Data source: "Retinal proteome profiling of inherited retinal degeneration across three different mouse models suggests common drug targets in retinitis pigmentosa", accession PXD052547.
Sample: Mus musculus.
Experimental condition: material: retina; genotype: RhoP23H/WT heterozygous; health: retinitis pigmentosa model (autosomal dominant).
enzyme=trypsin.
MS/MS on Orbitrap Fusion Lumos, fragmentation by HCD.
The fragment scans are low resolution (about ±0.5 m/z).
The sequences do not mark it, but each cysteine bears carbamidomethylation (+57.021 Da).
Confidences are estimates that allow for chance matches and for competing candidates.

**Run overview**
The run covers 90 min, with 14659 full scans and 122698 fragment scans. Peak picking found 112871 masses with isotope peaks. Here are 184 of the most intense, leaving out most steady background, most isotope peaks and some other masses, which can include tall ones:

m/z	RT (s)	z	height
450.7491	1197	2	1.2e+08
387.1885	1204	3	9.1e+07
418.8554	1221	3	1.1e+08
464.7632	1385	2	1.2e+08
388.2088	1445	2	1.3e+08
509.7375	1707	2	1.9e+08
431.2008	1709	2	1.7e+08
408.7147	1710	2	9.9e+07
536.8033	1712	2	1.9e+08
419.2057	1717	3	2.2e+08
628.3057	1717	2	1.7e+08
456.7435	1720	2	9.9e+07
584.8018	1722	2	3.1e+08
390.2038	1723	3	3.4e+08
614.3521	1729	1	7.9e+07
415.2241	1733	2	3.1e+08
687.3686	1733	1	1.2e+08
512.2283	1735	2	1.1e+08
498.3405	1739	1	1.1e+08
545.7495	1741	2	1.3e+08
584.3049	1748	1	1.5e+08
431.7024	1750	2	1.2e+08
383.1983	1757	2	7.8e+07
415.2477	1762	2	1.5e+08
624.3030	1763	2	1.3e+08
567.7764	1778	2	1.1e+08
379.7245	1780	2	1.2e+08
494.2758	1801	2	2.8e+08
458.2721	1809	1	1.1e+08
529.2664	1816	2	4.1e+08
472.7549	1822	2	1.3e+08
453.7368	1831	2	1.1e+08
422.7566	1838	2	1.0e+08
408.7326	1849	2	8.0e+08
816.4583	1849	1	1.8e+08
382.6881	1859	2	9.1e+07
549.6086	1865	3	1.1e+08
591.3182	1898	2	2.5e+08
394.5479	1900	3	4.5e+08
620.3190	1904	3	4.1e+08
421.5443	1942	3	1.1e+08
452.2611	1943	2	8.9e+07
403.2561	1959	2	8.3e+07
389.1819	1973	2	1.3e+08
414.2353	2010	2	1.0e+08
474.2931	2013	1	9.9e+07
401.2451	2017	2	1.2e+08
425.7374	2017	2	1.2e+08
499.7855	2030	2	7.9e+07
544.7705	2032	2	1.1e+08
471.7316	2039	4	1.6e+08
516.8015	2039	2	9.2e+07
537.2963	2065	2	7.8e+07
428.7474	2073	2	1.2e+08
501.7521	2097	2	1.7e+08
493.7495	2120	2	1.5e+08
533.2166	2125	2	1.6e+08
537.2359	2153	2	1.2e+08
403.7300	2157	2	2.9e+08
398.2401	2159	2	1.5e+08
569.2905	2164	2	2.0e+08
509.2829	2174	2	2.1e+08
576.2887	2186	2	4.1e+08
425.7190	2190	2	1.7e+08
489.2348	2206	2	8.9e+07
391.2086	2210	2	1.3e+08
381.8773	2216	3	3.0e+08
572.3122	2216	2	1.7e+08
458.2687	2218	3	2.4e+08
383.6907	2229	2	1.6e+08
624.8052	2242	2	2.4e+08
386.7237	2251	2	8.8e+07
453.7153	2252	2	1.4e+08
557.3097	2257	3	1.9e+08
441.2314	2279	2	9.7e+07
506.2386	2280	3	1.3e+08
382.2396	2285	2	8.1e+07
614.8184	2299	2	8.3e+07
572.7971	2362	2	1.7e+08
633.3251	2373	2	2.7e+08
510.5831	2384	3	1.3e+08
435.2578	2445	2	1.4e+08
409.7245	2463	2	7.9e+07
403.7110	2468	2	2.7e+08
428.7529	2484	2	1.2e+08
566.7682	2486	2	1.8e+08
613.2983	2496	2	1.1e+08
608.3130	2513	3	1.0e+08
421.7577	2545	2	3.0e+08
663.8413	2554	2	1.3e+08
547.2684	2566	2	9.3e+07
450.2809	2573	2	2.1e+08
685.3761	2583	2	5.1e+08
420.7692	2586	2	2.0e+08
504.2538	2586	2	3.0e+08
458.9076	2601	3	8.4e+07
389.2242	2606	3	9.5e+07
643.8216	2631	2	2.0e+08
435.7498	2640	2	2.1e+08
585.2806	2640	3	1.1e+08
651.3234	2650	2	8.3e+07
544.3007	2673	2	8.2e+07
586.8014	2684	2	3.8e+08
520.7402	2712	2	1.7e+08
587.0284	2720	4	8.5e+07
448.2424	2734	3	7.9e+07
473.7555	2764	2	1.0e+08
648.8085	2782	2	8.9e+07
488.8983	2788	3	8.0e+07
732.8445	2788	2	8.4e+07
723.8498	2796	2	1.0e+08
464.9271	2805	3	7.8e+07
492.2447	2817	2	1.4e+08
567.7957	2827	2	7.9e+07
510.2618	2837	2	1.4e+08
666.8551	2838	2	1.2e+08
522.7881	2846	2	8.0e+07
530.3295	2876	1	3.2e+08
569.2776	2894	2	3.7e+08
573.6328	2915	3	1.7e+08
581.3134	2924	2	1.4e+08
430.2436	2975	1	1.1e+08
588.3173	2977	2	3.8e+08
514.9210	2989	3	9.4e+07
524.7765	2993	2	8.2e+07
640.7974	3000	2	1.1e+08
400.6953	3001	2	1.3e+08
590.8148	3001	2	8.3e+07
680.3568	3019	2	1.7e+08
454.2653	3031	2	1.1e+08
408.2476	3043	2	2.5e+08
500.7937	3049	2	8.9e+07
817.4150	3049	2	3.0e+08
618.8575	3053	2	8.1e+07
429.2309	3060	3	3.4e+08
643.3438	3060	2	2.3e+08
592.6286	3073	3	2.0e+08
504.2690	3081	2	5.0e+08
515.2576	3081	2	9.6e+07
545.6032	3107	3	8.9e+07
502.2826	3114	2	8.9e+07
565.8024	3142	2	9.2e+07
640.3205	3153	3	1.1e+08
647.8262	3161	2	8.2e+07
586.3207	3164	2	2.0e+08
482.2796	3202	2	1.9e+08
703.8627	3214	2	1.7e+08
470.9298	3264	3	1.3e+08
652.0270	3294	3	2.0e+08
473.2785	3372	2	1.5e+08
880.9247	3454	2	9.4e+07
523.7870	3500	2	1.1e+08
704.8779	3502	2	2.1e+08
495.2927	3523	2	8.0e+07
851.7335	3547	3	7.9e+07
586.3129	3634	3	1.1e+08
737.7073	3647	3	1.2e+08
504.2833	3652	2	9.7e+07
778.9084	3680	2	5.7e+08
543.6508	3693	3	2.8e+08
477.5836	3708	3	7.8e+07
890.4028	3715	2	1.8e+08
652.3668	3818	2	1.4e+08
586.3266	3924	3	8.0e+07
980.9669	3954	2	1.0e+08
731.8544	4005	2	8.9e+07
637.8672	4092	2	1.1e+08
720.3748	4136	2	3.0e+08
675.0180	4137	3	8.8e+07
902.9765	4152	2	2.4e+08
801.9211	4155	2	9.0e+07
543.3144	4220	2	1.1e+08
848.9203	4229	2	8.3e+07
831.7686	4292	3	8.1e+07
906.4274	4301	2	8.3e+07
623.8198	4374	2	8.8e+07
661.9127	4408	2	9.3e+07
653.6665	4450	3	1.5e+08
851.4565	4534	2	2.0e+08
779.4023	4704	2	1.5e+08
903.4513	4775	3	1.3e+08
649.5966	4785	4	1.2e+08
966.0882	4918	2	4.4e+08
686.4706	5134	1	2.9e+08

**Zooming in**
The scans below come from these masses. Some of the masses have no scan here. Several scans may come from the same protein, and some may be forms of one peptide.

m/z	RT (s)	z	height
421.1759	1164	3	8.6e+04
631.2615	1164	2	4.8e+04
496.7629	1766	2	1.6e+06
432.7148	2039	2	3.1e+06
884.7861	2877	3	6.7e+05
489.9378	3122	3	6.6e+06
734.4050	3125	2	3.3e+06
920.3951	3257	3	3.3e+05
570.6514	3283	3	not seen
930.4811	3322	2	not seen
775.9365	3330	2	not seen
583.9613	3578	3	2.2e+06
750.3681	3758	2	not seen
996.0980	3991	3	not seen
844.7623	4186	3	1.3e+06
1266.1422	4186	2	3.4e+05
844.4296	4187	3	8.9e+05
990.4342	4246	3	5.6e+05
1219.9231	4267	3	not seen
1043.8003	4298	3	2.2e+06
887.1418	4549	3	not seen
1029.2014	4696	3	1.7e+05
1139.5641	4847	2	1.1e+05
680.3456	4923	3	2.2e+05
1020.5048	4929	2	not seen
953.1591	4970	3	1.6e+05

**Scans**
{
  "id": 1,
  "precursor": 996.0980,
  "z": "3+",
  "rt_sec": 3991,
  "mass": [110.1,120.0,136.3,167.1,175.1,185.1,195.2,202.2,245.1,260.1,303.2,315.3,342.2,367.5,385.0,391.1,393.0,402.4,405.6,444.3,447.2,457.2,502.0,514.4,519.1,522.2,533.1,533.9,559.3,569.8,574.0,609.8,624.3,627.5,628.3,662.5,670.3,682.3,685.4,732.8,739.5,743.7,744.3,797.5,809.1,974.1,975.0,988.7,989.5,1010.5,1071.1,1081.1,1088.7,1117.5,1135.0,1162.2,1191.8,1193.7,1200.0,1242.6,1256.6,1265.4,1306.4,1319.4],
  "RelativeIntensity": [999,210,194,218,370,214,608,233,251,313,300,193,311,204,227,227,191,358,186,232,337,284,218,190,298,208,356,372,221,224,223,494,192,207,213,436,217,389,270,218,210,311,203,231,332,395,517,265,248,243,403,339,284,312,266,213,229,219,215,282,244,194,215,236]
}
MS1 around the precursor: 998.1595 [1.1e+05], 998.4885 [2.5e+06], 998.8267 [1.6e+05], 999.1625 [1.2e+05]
Peptide call: HGM(ox)DEFISSNPCNFDHASLFEMVQR picked at isotope +2
Chance of being right: 70%
Alternative assignments: HGM(ox)DEFISSN(deam)PCNFDHASLFEMVQR picked at isotope +1, probability 25%
Protein: Calcium-dependent secretion activator 1 (Cadps, Q80TJ1)
Fragment matches under the best match: H immonium at 110.1 | F immonium at 120.0 | a2 at 167.1 | y1 at 175.1 | b2 at 195.2 | y2 at 303.2 | b3 at 342.2 | b6(2+) at 367.5 | y3 at 402.4 | b4 at 457.2 | y4 at 533.1 | y5 at 662.5 | b13-H2O(2+) at 744.3 | y13(2+) at 797.5 | b17(2+) at 988.7 | b19(2+) at 1088.7 | b10-NH3 or y19-H2O(2+) at 1117.5 | b20(2+) at 1162.2 | y20(2+) at 1200.0

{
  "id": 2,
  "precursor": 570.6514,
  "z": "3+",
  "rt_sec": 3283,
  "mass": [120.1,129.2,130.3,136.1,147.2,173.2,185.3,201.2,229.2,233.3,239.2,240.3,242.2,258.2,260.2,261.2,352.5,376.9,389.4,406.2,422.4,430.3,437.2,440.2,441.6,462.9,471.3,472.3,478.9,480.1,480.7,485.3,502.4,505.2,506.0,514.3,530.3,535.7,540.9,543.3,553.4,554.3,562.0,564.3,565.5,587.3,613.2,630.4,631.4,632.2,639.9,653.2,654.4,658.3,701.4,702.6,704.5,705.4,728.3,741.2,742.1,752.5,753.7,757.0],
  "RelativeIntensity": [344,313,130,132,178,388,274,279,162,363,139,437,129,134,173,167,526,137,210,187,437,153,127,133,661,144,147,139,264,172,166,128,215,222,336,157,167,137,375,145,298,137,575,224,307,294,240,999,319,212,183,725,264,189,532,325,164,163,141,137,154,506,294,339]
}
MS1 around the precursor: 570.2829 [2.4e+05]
Peptide call: THLPGFVEQAGALK(carb)AK
Chance of being right: 85%
Protein: Peroxiredoxin-5, mitochondrial (Prdx5, P99029)
Fragment matches: F immonium at 120.1 | y1 at 147.2 | b2 at 239.2 | b7(2+) at 376.9 | y3 at 389.4 | b8(2+) at 441.6 | y4 at 502.4 | b9(2+) at 505.2 | b10(2+) at 540.9 | y6 at 630.4 | b6 at 653.2 | b6 iso1 at 654.4 | y7 at 701.4 | b7 at 752.5

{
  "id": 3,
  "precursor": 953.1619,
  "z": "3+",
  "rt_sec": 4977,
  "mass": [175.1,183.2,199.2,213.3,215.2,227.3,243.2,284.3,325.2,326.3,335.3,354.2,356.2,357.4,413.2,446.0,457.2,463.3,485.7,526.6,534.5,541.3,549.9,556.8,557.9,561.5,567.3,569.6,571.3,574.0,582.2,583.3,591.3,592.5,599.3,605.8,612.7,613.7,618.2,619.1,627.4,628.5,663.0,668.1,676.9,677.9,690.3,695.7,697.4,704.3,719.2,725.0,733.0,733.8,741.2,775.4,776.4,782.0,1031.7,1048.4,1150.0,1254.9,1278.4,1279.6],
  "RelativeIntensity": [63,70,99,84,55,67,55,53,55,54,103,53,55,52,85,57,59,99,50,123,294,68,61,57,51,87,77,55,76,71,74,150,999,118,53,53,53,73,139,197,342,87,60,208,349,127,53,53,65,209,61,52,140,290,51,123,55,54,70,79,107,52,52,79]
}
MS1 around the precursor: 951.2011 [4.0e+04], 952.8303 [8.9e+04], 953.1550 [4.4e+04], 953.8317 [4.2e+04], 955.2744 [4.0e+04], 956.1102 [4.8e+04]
Peptide call: IVGCTHITAQTAVLIETLCALGAQCR picked at isotope +1
Chance of being right: 90%
Protein: S-adenosylhomocysteine hydrolase-like protein 1 (Ahcyl1, Q80SW1)
Fragment matches: y1 at 175.1 | b2 at 213.3 | y2 at 335.3 | y3 at 463.3 | y4 at 534.5 | y5 at 591.3 | b12(2+) at 627.4 | b13-H2O(2+) or b6 at 668.1 | b13(2+) at 676.9 | y6 at 704.3 | b14(2+) at 733.8 | y7 at 775.4 | y7 iso1 at 776.4 | y9 at 1048.4

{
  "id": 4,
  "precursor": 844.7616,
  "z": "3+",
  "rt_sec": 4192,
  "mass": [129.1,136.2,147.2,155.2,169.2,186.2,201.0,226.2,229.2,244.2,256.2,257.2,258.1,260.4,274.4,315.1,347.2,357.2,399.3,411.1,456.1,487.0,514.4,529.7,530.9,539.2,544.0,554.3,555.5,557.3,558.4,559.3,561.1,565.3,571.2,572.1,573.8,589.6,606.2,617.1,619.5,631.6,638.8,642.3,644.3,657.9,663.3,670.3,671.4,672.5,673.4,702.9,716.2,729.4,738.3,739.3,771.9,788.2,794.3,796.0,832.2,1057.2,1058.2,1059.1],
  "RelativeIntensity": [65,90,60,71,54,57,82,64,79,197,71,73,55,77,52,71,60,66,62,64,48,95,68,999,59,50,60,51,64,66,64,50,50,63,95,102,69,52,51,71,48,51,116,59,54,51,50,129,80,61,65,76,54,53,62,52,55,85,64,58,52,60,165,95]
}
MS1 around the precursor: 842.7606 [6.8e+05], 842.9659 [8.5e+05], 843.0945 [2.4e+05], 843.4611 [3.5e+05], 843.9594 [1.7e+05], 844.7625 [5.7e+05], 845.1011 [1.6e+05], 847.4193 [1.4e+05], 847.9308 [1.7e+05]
Peptide call: VCSPIISGLYQGAGAPGAGGFGAQAPK picked at isotope +1
Chance of being right: 35%
Alternative assignments: VCSPIISGLYQ(deam)GAGAPGAGGFGAQAPK, probability 25%; VCSPIISGLYQGAGAPGAGGFGAQ(deam)APK, probability 10%
Protein: Heat shock 70 kDa protein 1A (Hspa1a, Q61696), if the peptide is right
Fragment matches under the best match: y1-H2O at 129.1 | Y immonium at 136.2 | y1 at 147.2 | y2-H2O at 226.2 | y2 at 244.2 | y3 at 315.1 | b3 at 347.2 | y5 at 514.4 | y12(2+) at 529.7 | b5 at 557.3 | y6 at 571.2 | b12(2+) at 638.8 | b6 at 670.3

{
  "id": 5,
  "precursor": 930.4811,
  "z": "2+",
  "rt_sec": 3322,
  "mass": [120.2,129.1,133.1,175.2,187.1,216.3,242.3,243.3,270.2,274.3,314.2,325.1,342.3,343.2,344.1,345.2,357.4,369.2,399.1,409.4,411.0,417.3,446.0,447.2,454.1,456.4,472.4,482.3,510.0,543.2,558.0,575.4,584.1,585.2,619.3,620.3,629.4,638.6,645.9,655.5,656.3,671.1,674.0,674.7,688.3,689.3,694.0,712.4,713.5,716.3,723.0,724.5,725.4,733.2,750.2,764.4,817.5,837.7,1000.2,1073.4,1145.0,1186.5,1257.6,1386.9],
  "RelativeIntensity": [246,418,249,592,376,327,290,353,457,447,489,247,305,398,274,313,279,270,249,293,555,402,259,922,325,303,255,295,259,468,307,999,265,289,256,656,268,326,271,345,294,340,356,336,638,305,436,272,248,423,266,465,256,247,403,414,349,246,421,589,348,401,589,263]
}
Peptide call: GESSLEALKQELQGSQR
Chance of being right: 99%
Protein: Rootletin (Crocc, Q8CJ40)
Fragment matches: y1 at 175.2 | b2 at 187.1 | b4-H2O at 343.2 | a5 at 446.0 | y4 at 447.2 | y5 at 575.4 | b6-H2O at 585.2 | y11(2+) at 629.4 | y6 at 688.3 | y6 iso1 at 689.3 | y12(2+) at 694.0 | y7 at 817.5 | y15(2+) at 837.7 | y9 at 1073.4 | y10 at 1186.5 | y11 at 1257.6 | y12 at 1386.9

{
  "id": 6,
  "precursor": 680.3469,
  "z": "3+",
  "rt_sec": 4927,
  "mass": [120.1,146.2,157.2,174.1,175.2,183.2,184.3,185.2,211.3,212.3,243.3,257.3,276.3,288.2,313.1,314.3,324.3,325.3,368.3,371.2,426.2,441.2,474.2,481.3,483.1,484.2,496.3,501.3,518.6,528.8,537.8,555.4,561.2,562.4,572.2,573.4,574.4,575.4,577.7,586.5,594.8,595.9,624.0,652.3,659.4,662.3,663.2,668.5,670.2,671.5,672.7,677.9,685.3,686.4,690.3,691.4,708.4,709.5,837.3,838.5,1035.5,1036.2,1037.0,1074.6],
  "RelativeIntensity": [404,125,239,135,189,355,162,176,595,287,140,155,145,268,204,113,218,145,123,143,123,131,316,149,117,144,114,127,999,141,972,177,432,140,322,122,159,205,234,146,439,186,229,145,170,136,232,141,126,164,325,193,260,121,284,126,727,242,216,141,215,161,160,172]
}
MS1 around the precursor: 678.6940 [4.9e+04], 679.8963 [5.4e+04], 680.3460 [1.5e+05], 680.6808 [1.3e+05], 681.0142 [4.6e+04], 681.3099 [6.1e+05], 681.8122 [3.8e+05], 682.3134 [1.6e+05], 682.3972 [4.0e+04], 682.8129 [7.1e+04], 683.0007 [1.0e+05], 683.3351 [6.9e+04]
Peptide call: AIQQMLFQNQEFSWLR
Chance of being right: 99%
Protein: Sodium-coupled neutral amino acid transporter 3 (Slc38a3, Q9DCP2)
Fragment matches: F immonium at 120.1 | y2 at 288.2 | b3 at 313.1 | b4 at 441.2 | y3 at 474.2 | b9-H2O(2+) at 528.8 | b9(2+) at 537.8 | y4 at 561.2 | y4 iso1 at 562.4 | b5 at 572.2 | y10(2+) at 677.9 | b6 at 685.3 | b6 iso1 at 686.4 | y5-H2O at 690.3 | y5-H2O iso1 at 691.4 | y5 at 708.4 | y5 iso1 at 709.5 | y6 at 837.3 | b9 at 1074.6

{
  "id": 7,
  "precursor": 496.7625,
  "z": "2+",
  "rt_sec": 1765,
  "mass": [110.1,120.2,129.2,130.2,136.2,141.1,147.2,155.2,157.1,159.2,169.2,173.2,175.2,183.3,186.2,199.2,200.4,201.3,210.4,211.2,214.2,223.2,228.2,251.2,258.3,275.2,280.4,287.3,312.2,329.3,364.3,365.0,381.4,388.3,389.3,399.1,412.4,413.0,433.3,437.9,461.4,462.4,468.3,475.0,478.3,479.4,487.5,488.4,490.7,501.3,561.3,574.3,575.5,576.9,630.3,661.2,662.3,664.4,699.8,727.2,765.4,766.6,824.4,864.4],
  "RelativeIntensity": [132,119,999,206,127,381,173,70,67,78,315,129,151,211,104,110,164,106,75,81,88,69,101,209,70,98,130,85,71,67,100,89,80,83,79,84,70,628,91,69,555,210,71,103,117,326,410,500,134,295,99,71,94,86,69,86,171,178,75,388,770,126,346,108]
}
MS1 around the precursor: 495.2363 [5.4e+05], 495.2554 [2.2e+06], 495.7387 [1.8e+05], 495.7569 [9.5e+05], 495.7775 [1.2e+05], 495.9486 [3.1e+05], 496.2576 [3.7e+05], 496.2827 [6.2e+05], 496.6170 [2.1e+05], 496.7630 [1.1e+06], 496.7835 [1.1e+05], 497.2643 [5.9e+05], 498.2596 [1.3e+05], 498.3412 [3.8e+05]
Peptide call: KVTSDWTR
Chance of being right: 99%
Protein: Rootletin (Crocc, Q8CJ40)
Fragment matches: y1-H2O at 157.1 | W immonium at 159.2 | y1 at 175.2 | a2 at 200.4 | b2-H2O at 210.4 | b2-NH3 at 211.2 | b2 at 228.2 | y2-H2O at 258.3 | b3-NH3 at 312.2 | b3 at 329.3 | precursor-H2O(2+) at 487.5 | y5 at 664.4 | y6 at 765.4 | y6 iso1 at 766.6 | y7 at 864.4

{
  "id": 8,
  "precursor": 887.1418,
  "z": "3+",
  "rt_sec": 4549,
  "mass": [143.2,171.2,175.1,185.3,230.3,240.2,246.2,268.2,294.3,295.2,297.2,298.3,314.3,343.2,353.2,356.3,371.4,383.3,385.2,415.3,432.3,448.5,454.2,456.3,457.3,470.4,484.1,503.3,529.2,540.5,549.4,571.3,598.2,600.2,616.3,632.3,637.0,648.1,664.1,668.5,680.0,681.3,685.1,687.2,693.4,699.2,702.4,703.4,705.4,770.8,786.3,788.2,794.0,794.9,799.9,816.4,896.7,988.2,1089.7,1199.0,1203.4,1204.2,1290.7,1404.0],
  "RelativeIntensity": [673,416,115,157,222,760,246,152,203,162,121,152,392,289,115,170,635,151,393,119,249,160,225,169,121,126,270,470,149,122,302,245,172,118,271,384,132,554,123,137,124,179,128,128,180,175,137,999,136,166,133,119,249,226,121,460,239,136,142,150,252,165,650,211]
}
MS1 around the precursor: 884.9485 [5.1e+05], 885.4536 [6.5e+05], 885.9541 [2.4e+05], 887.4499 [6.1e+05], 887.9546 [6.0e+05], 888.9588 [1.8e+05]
Peptide call: TQLWASEPGTPPVPTSLPSQNPILK picked at isotope +1
Chance of being right: 70%
Protein: Serrate RNA effector molecule homolog (Srrt, Q99MR6), if the peptide is right
Fragment matches: b2 at 230.3 | b3 at 343.2 | y3-NH3 at 356.3 | y4 at 470.4 | b4 at 529.2 | b5 at 600.2 | y12(2+) at 648.1 | b6 at 687.2 | b7 at 816.4 | y8 at 896.7

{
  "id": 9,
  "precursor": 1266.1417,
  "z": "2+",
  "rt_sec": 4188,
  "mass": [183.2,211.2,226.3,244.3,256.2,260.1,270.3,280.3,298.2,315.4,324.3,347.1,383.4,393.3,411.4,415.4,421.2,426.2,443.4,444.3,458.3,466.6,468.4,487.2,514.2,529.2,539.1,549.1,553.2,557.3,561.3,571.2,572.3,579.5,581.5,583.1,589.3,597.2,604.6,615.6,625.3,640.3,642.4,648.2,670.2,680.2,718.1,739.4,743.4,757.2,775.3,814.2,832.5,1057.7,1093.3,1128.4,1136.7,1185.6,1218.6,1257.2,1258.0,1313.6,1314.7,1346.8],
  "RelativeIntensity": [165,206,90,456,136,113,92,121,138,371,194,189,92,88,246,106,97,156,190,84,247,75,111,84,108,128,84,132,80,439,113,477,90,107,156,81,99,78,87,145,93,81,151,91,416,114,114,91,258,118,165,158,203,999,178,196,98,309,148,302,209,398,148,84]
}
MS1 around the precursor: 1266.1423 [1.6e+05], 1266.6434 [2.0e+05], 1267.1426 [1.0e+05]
Peptide call: VCSPIISGLYQGAGAPGAGGFGAQAPK
Chance of being right: 99%
Protein: Heat shock 70 kDa protein 1A (Hspa1a, Q61696)
Fragment matches: y2-H2O at 226.3 | y2 at 244.3 | b2 at 260.1 | y3-NH3 at 298.2 | y3 at 315.4 | b3 at 347.1 | b4-H2O or y4-NH3 at 426.2 | y4 at 443.4 | y5 at 514.2 | a5 at 529.2 | y6-H2O at 553.2 | b5 at 557.3 | y6 at 571.2 | y6 iso1 at 572.3 | a6 at 642.4 | b6 at 670.2 | b7-H2O at 739.4 | y8 at 775.3 | y9 at 832.5 | y12 at 1057.7 | y24(2+) at 1093.3 | y13 at 1128.4 | y25(2+) at 1136.7 | y14 at 1185.6 | b11 at 1218.6 | precursor-H2O(2+) at 1257.2 | y16 at 1313.6 | y16 iso1 at 1314.7 | b13 at 1346.8

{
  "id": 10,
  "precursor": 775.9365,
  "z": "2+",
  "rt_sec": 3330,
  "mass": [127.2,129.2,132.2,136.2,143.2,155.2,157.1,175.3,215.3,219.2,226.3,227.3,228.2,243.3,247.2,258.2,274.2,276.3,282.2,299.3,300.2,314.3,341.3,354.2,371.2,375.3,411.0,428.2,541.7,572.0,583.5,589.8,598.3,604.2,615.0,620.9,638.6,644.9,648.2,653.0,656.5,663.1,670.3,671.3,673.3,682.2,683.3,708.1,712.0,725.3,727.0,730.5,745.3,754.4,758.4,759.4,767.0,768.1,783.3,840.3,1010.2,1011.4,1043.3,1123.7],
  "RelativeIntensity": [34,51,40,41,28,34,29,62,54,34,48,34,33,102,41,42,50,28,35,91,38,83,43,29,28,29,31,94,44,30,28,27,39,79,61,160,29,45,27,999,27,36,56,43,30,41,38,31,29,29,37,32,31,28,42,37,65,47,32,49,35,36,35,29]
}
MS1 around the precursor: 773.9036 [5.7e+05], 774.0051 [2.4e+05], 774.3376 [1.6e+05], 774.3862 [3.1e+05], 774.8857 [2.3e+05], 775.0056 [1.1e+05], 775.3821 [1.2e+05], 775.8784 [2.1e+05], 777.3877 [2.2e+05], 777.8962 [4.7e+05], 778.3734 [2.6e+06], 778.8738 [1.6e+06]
Peptide call: AVQELGLGLSASLHR
Chance of being right: 99%
Protein: Rootletin (Crocc, Q8CJ40)
Fragment matches: a2 at 143.2 | y1-H2O at 157.1 | y1 at 175.3 | b3-NH3 at 282.2 | b3 at 299.3 | b4 at 428.2 | y5 at 583.5 | b6 at 598.3 | y6 at 670.3 | y7 at 783.3 | y8 at 840.3 | y11 at 1123.7

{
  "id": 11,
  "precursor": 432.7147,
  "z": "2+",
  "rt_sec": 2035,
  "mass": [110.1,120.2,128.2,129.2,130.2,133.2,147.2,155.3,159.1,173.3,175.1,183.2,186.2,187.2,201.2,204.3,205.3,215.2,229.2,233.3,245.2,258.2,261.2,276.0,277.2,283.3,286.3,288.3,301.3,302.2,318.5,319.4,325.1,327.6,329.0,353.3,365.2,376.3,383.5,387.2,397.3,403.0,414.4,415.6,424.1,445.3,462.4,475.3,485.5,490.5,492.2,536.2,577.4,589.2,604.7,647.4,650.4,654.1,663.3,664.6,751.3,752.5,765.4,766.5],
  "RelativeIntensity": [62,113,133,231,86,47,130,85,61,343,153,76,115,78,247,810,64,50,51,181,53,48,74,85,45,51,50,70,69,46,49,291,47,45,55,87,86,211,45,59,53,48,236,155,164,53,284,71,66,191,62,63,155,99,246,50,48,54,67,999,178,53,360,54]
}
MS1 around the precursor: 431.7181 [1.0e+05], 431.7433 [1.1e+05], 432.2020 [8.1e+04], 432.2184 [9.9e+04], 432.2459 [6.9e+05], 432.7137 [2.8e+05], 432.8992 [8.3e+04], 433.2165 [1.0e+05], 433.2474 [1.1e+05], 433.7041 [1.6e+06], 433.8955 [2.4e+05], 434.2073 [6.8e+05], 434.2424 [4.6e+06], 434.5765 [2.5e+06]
Relative to scan 7, this peptide measures about 128.10 Da lighter. The peaks in common include that scan's y1, y5 and y6. Shifted by that mass: that scan's b3 to 201.2 (b2 here).
Peptide call: VTSDWTR
Chance of being right: 99%
Protein: Rootletin (Crocc, Q8CJ40)
Fragment matches: W immonium at 159.1 | a2 at 173.3 | y1 at 175.1 | b2-H2O at 183.2 | b2 at 201.2 | y2-H2O at 258.2 | y2 at 276.0 | b3 at 288.3 | precursor-H2O(2+) at 424.1 | y3-NH3 at 445.3 | y3 at 462.4 | y4 at 577.4 | b5 at 589.2 | y5-NH3 at 647.4 | y5 at 664.6 | y6 at 765.4 | y6 iso1 at 766.5

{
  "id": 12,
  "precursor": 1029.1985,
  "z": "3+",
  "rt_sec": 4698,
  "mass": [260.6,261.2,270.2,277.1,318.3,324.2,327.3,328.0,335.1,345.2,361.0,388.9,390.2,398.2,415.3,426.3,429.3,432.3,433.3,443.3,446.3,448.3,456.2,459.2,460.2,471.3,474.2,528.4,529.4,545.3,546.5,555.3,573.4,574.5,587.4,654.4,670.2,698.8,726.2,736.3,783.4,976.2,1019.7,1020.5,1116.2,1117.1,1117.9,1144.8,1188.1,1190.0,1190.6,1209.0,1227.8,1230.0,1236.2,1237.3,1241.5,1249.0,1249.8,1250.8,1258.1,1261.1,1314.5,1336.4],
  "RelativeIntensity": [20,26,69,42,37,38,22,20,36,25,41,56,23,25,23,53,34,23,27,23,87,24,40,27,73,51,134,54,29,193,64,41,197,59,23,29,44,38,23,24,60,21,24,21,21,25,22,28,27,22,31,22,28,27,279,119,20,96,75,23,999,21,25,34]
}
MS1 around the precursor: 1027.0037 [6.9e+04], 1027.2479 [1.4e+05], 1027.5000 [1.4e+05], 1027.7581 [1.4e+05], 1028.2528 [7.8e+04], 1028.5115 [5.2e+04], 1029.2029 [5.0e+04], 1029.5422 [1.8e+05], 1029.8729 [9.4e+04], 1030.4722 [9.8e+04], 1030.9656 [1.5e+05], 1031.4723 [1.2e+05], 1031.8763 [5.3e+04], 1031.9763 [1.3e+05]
Peptide call: GVLFGVPGAFTPGCSK(carb)THLPGFVEQAGALK
Chance of being right: 35%
Protein: Peroxiredoxin-5, mitochondrial (Prdx5, P99029), if the peptide is right
Fragment matches: b3 at 270.2 | a5 at 446.3 | b5-H2O at 456.2 | y5 at 459.2 | b5 at 474.2 | a6 at 545.3 | b6-H2O at 555.3 | b6 at 573.4 | b6 iso1 at 574.5 | y6 at 587.4 | b7 at 670.2 | y10 at 1019.7 | y21(2+) at 1144.8 | y24-NH3(2+) at 1249.0

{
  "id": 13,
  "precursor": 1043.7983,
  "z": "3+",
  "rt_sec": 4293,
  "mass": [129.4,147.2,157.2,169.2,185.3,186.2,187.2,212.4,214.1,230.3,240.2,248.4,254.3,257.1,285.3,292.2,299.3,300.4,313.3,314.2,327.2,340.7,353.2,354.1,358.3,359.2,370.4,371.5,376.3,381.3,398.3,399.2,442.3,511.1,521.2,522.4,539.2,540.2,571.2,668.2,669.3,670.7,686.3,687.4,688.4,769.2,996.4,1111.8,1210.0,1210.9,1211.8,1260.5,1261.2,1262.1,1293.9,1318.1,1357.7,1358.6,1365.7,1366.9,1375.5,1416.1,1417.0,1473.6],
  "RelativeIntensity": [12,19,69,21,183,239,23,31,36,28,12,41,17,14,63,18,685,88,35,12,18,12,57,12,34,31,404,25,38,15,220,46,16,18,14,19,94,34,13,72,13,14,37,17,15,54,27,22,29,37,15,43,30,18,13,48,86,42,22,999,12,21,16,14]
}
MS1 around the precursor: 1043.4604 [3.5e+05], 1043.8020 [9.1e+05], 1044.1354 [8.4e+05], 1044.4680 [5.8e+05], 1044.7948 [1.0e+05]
Peptide call: IANVPN(deam)TEEDEHFCDFVDNLTEYQTK
Chance of being right: 85%
Protein: Rod cGMP-specific 3',5'-cyclic phosphodiesterase subunit alpha (Pde6a, P27664)
Fragment matches: a2 at 157.2 | b2 at 185.3 | y2-H2O at 230.3 | b3 at 299.3 | y3-H2O at 358.3 | a4 at 370.4 | y3 at 376.3 | b4 at 398.3 | b4 iso1 at 399.2 | y4 at 539.2 | y4 iso1 at 540.2 | y9 at 1111.8 | y19(2+) at 1210.0 | y10 at 1210.9 | y10 iso1 at 1211.8 | y20(2+) at 1260.5 | y21(2+) at 1318.1 | y11 at 1357.7 | y11 iso1 at 1358.6 | y22(2+) at 1366.9 | y23(2+) at 1416.1

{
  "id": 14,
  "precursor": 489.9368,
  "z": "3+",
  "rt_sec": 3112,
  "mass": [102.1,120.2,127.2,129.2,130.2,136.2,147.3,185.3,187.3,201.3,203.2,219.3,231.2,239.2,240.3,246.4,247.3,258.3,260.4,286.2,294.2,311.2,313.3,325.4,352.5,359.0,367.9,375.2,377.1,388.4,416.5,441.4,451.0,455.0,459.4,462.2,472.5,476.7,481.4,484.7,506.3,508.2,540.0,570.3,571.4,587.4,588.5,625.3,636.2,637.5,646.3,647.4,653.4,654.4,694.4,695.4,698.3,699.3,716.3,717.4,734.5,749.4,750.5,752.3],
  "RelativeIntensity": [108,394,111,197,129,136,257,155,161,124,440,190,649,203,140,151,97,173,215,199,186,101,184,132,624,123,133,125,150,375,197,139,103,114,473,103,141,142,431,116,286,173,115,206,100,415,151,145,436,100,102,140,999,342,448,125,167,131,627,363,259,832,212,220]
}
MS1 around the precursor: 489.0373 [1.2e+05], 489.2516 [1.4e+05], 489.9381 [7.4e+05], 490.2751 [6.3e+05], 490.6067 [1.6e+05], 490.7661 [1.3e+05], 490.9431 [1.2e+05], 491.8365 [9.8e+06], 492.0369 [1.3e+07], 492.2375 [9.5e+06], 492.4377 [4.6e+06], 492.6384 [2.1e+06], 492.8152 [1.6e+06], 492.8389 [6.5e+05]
Against scan 2, this peptide measures about 242.14 Da lighter. The peaks in common include scan 2's b2, b6, b7(2+) and y1. Moved by the same mass: scan 2's y4 to 260.4 (y2 here), y6 to 388.4 (y4 here), y7 to 459.4 (y5 here).
Peptide call: THLPGFVEQAGALK
Chance of being right: 99%
Protein: Peroxiredoxin-5, mitochondrial (Prdx5, P99029)
Fragment matches: F immonium at 120.2 | y1-H2O at 129.2 | y1 at 147.3 | b2 at 239.2 | y2 at 260.4 | y3-H2O at 313.3 | y7(2+) at 359.0 | b7(2+) at 377.1 | y4 at 388.4 | b8(2+) or y5-H2O at 441.4 | y5 at 459.4 | b5 at 506.3 | y6 at 587.4 | y6 iso1 at 588.5 | b6 at 653.4 | b6 iso1 at 654.4 | y7 at 716.3 | y7 iso1 at 717.4

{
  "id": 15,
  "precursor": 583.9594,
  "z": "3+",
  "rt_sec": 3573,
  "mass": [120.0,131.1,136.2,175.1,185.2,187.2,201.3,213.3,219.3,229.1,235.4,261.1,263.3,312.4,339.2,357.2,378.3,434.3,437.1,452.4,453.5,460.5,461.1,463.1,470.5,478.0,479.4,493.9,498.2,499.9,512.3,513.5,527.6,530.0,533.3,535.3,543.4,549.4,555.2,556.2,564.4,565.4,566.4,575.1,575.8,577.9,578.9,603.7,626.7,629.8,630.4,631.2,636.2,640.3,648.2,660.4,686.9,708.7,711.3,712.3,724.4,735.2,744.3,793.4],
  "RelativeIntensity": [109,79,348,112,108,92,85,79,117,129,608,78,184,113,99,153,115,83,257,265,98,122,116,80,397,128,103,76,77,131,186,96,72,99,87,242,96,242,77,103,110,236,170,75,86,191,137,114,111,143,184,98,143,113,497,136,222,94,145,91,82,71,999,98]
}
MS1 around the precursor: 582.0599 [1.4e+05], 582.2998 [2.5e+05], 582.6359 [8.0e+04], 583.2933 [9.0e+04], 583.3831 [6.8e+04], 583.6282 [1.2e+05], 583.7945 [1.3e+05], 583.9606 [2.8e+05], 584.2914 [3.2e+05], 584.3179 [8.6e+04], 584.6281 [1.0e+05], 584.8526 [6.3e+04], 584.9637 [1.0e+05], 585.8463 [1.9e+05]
Peptide call: YVDLMESSIAQSIHR picked at isotope +1
Chance of being right: 90%
Protein: Calcium-dependent secretion activator 1 (Cadps, Q80TJ1)
Fragment matches: Y immonium at 136.2 | y1 at 175.1 | y3(2+) at 213.3 | a2 at 235.4 | b2 at 263.3 | y2 at 312.4 | b3 at 378.3 | y9(2+) at 499.9 | y4 at 512.3 | y10(2+) at 564.4 | precursor-H2O(3+) at 577.9 | y11(2+) at 629.8 | y5 at 640.3 | y6 at 711.3 | y13(2+) at 744.3 | y14(2+) at 793.4

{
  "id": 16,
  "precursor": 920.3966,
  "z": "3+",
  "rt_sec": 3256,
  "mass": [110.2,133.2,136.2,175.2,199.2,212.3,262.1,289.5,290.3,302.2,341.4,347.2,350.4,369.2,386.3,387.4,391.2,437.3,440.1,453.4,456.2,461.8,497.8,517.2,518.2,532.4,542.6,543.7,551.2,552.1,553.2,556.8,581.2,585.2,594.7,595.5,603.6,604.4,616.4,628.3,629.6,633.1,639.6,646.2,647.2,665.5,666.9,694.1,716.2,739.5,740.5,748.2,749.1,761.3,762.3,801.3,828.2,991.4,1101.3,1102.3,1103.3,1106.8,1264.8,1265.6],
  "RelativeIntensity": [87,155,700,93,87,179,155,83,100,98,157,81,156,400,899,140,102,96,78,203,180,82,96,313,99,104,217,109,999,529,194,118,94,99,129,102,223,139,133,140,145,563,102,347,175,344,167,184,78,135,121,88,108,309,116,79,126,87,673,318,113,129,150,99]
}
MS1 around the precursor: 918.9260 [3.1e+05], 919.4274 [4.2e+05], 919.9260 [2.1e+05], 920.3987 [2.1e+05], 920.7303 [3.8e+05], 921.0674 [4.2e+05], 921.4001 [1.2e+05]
Peptide call: IVHSLDYYNTCEYPNEDEMPNR
Chance of being right: 99%
Protein: Serrate RNA effector molecule homolog (Srrt, Q99MR6)
Fragment matches: H immonium at 110.2 | Y immonium at 136.2 | y1 at 175.2 | b3 at 350.4 | y3-NH3 at 369.2 | y3 at 386.3 | y3 iso1 at 387.4 | b4 at 437.3 | y4 at 517.2 | y4 iso1 at 518.2 | b5-H2O at 532.4 | y9(2+) at 551.2 | y5-H2O at 628.3 | y10(2+) at 633.1 | y5 at 646.2 | y5 iso1 at 647.2 | b6 at 665.5 | b12-H2O(2+) at 739.5 | y6 at 761.3 | y6 iso1 at 762.3 | y13(2+) or b7 at 828.2 | y9 at 1101.3 | y9 iso1 at 1102.3

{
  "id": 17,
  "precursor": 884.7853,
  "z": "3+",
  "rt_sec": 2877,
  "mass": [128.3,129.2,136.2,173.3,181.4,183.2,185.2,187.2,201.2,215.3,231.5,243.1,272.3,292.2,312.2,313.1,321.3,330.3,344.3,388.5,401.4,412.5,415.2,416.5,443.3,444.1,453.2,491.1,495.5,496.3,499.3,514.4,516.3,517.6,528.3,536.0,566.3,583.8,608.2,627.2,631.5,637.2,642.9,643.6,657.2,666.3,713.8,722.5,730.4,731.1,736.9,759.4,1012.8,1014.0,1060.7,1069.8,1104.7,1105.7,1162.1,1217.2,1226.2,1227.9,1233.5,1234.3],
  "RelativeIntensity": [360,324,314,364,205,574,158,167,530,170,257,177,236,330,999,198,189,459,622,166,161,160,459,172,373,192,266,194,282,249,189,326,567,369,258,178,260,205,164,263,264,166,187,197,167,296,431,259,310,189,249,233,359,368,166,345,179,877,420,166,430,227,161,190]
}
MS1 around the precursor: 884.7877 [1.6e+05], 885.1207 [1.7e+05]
Peptide call: VTELALSVEHLQNQNSEKDQVNR picked at isotope +1
Chance of being right: 60%
Alternative assignments: VTELALSVEHLQ(deam)NQNSEKDQVNR, probability 15%; VTELALSVEHLQN(deam)QNSEKDQVNR, probability 5%
Protein: Rootletin (Crocc, Q8CJ40), if the peptide is right
Fragment matches under the best match: a2 at 173.3 | b2-H2O at 183.2 | b2 at 201.2 | b3-H2O at 312.2 | b3 at 330.3 | b4 at 443.3 | b5-H2O at 496.3 | y4-NH3 at 499.3 | b5 at 514.4 | y4 at 516.3 | y5 at 631.5 | y11(2+) at 666.3 | y18(3+) at 713.8 | y12(2+) at 730.4 | y6 at 759.4 | y17(2+) at 1012.8 | y18(2+) at 1069.8 | y21-H2O(2+) at 1217.2 | y21(2+) at 1226.2

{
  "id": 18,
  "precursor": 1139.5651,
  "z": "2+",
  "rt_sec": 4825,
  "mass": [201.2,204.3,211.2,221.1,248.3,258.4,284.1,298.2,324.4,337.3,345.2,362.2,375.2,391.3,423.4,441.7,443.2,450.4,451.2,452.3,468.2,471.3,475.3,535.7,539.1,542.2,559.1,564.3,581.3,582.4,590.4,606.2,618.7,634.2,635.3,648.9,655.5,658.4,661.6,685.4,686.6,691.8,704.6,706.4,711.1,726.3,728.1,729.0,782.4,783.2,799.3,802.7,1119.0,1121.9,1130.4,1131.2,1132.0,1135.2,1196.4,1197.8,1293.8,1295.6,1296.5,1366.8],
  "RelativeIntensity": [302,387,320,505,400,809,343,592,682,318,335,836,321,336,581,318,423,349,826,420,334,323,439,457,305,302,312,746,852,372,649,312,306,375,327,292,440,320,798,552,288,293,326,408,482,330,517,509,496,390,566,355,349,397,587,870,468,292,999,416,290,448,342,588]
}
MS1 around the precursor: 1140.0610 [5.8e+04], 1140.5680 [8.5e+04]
Peptide call: QEPLLFALAVCSQCADINTK
Chance of being right: 99%
Protein: RNA-binding protein Ro60 (RO60, O08848)
Fragment matches: y2 at 248.3 | y3 at 362.2 | b4-NH3 at 451.2 | b4 at 468.2 | y4 at 475.3 | b5-NH3 at 564.3 | b5 at 581.3 | b5 iso1 at 582.4 | y5 at 590.4 | y6 at 661.6 | b7-NH3 at 782.4 | b7 at 799.3 | precursor-H2O(2+) at 1130.4 | y10 at 1196.4 | y11 at 1295.6 | y11 iso1 at 1296.5 | y12 at 1366.8

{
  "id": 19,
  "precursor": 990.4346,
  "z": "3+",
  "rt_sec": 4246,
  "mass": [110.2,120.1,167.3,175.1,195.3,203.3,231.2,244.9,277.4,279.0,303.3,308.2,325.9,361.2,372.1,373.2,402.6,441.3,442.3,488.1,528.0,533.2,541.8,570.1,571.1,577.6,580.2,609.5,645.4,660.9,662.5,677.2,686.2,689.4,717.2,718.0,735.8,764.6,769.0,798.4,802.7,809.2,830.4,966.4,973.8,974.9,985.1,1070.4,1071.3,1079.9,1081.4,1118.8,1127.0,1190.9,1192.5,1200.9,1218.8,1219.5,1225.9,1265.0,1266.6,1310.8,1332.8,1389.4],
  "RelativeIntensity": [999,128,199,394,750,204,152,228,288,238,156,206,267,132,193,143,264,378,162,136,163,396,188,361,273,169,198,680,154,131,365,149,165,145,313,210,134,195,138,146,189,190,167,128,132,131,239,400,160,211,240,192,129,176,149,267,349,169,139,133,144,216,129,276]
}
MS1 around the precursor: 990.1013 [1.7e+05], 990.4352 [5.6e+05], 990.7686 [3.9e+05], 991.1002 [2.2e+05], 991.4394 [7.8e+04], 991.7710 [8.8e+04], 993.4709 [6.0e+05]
Peptide call: HGMDEFISSNPCNFDHASLFEMVQR picked at isotope +1
Chance of being right: 35%
Alternative assignments: HGMDEFISSNPCN(deam)FDHASLFEMVQR, probability 25%; HGMDEFISSN(deam)PCNFDHASLFEMVQR, probability 10%
Protein: Calcium-dependent secretion activator 1 (Cadps, Q80TJ1), if the peptide is right
Fragment matches under the best match: H immonium at 110.2 | F immonium at 120.1 | y1 at 175.1 | b2 at 195.3 | y2 at 303.3 | b3-H2O at 308.2 | b3 at 325.9 | b4 at 441.3 | y4 at 533.2 | b5 at 570.1 | y10(2+) at 609.5 | y5-NH3 at 645.4 | y5 at 662.5 | b6 at 717.2 | b7 at 830.4 | y18(2+) at 1070.4 | y19(2+) at 1127.0 | b21(2+) at 1218.8 | y21(2+) at 1265.0 | y11 at 1332.8

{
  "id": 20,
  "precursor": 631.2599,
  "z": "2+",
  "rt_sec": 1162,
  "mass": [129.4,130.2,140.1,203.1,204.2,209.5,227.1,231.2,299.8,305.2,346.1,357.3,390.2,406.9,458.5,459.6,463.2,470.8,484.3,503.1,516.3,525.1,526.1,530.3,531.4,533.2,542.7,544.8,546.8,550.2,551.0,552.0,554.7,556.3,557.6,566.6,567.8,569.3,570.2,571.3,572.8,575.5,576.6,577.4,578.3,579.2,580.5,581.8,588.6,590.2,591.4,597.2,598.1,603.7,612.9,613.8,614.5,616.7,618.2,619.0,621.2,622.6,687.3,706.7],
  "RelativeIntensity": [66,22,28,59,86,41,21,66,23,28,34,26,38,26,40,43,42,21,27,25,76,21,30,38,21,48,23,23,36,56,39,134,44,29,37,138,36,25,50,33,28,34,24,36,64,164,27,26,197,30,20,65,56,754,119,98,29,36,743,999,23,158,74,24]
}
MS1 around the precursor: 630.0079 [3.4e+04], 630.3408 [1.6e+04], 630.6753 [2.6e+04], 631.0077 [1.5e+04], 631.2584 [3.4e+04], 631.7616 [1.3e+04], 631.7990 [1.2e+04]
Peptide call: TEDTQHCGEGK
Chance of being right: 90%
Protein: Sodium-coupled neutral amino acid transporter 3 (Slc38a3, Q9DCP2)
Fragment matches: a2 at 203.1 | y2 at 204.2 | b2 at 231.2 | b3 at 346.1 | y4 at 390.2 | y5 at 550.2 | y6 at 687.3

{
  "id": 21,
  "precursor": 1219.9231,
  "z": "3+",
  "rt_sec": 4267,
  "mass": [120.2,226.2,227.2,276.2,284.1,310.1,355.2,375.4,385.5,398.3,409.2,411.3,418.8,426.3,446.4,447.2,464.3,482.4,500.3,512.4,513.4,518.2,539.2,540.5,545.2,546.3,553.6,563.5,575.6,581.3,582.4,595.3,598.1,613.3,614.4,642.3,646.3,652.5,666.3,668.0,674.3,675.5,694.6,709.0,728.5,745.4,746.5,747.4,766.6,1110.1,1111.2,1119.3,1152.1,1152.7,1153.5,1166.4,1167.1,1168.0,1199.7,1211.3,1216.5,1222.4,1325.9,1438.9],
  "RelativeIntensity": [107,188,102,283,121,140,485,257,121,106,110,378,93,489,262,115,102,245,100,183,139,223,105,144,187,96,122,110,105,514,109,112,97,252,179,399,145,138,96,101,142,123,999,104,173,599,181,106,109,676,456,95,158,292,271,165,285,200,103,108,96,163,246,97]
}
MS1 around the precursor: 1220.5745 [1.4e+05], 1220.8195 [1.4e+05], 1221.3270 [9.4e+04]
Peptide call: FQVAVEAPPTDAVLPQEAPADTQEPEPTDTTTYK picked at isotope +1
Chance of being right: 85%
Protein: NADH:ubiquinone oxidoreductase core subunit V3 (Ndufv3, Q3U422)
Fragment matches: F immonium at 120.2 | b2 at 276.2 | y2 at 310.1 | b3 at 375.4 | y3 at 411.3 | b4 at 446.4 | y4 at 512.4 | y5 at 613.3 | b6 at 674.3 | y6 at 728.5 | b7 at 745.4 | b7 iso1 at 746.5 | y20(2+) at 1110.1 | y10 at 1152.7 | y22(2+) at 1216.5 | b13 at 1325.9 | b14 at 1438.9

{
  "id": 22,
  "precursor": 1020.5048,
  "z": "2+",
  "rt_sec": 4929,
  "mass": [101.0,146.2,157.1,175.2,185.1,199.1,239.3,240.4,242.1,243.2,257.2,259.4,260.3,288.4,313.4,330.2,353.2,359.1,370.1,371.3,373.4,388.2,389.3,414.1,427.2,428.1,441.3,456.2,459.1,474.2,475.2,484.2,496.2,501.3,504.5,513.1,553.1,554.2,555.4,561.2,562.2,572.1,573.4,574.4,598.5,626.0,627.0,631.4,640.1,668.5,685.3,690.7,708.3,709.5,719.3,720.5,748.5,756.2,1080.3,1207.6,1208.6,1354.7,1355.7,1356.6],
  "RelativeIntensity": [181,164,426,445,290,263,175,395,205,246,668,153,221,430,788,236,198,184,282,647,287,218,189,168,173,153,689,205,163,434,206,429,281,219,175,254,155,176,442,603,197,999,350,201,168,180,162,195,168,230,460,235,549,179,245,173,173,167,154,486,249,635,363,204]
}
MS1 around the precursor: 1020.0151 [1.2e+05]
Relative to scan 6, the neutral mass is about 0.98 Da heavier. Shared peaks include that scan's b3, b4, b5, b6, y2, y3, y4 and y5.
Peptide call: AIQQMLFQN(deam)QEFSWLR
Chance of being right: 60%
Alternative assignments: AIQQMLFQNQ(deam)EFSWLR, probability 30%; AIQQMLFQ(deam)NQEFSWLR, probability 5%
Protein: Sodium-coupled neutral amino acid transporter 3 (Slc38a3, Q9DCP2)
Fragment matches under the best match: a2 or y1-H2O at 157.1 | y1 at 175.2 | b2 at 185.1 | y2 at 288.4 | b3 at 313.4 | b4 at 441.3 | y3-H2O at 456.2 | y3 at 474.2 | b5-H2O at 554.2 | b5-NH3 at 555.4 | y4 at 561.2 | y4 iso1 at 562.2 | b5 at 572.1 | b6-NH3 at 668.5 | b6 at 685.3 | y5 at 708.3 | y8 at 1080.3 | y10 at 1355.7 | y10 iso1 at 1356.6

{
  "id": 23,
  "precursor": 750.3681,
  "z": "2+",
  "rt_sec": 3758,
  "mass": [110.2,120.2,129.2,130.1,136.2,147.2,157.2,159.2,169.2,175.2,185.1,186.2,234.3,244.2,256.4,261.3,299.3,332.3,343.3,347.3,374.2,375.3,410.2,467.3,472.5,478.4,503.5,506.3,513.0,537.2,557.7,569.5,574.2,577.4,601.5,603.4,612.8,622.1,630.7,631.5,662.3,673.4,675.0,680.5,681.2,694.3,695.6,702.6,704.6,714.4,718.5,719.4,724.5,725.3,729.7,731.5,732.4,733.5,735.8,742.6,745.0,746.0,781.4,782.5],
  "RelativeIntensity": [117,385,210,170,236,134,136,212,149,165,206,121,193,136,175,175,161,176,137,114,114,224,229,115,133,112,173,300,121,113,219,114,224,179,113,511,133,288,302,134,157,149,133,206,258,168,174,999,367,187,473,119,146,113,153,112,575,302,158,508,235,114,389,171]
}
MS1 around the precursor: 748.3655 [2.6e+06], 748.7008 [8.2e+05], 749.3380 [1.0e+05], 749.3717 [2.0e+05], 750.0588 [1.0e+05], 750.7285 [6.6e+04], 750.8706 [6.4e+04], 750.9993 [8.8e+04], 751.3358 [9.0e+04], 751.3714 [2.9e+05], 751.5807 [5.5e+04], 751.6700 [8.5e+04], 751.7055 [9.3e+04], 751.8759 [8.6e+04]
Peptide call: (pyro)-QGLQGSLCVAEQAR
Chance of being right: 90%
Protein: Rootletin (Crocc, Q8CJ40)
Fragment matches: y1-H2O at 157.2 | b2 at 169.2 | y1 at 175.2 | y3 at 374.2 | b4 at 410.2 | b5 at 467.3 | y4 at 503.5 | b6-NH3 at 537.2 | y5 at 574.2 | y6 at 673.4

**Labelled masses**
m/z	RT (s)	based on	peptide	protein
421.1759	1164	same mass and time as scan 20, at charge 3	TEDTQHCGEGK	Slc38a3
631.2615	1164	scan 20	TEDTQHCGEGK	Slc38a3
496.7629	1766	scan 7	KVTSDWTR	Crocc
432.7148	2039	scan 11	VTSDWTR	Crocc
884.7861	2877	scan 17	VTELALSVEHLQNQNSEKDQVNR picked at isotope +1 (uncertain)	Crocc, if the peptide is right
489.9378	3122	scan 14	THLPGFVEQAGALK	Prdx5
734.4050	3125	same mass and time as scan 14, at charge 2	THLPGFVEQAGALK	Prdx5
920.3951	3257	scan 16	IVHSLDYYNTCEYPNEDEMPNR	Srrt
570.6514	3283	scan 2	THLPGFVEQAGALK(carb)AK	Prdx5
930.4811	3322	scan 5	GESSLEALKQELQGSQR	Crocc
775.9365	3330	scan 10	AVQELGLGLSASLHR	Crocc
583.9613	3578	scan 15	YVDLMESSIAQSIHR picked at isotope +1	Cadps
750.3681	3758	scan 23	(pyro)-QGLQGSLCVAEQAR	Crocc
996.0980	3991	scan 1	HGM(ox)DEFISSNPCNFDHASLFEMVQR picked at isotope +2 (uncertain)	Cadps
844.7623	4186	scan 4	VCSPIISGLYQGAGAPGAGGFGAQAPK picked at isotope +1 (only a guess)	Hspa1a, if the peptide is right
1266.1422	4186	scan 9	VCSPIISGLYQGAGAPGAGGFGAQAPK	Hspa1a
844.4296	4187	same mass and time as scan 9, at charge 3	VCSPIISGLYQGAGAPGAGGFGAQAPK	Hspa1a
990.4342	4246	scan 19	HGMDEFISSNPCNFDHASLFEMVQR picked at isotope +1 (only a guess)	Cadps, if the peptide is right
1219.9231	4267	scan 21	FQVAVEAPPTDAVLPQEAPADTQEPEPTDTTTYK picked at isotope +1	Ndufv3
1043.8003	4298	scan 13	IANVPN(deam)TEEDEHFCDFVDNLTEYQTK	Pde6a
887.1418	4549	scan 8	TQLWASEPGTPPVPTSLPSQNPILK picked at isotope +1 (uncertain)	Srrt, if the peptide is right
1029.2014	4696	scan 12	GVLFGVPGAFTPGCSK(carb)THLPGFVEQAGALK (only a guess)	Prdx5, if the peptide is right
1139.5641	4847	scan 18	QEPLLFALAVCSQCADINTK	RO60
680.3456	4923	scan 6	AIQQMLFQNQEFSWLR	Slc38a3
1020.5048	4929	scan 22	AIQQMLFQN(deam)QEFSWLR (site uncertain)	Slc38a3
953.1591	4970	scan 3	IVGCTHITAQTAVLIETLCALGAQCR picked at isotope +1	Ahcyl1

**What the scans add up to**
- Scans 1 and 15: 2 peptides of Calcium-dependent secretion activator 1 (Cadps, Q80TJ1). These scans cover residues 665-689 and 986-1000 of its 1355 residues. Scan 19 may belong here too.
- Scans 2 and 14: 2 peptides of Peroxiredoxin-5, mitochondrial (Prdx5, P99029). These scans cover residues 99-114 of its 210 residues. Scan 12 may belong here too.
- Scans 5, 7, 10, 11 and 23: 5 peptides of Rootletin (Crocc, Q8CJ40). These scans cover residues 261-268, 336-350, 803-816 and 1335-1351 of its 2009 residues. Scan 17 may belong here too.
- Scans 6, 20 and 22: 2 peptides of Sodium-coupled neutral amino acid transporter 3 (Slc38a3, Q9DCP2). These scans cover residues 35-45 and 392-407 of its 505 residues.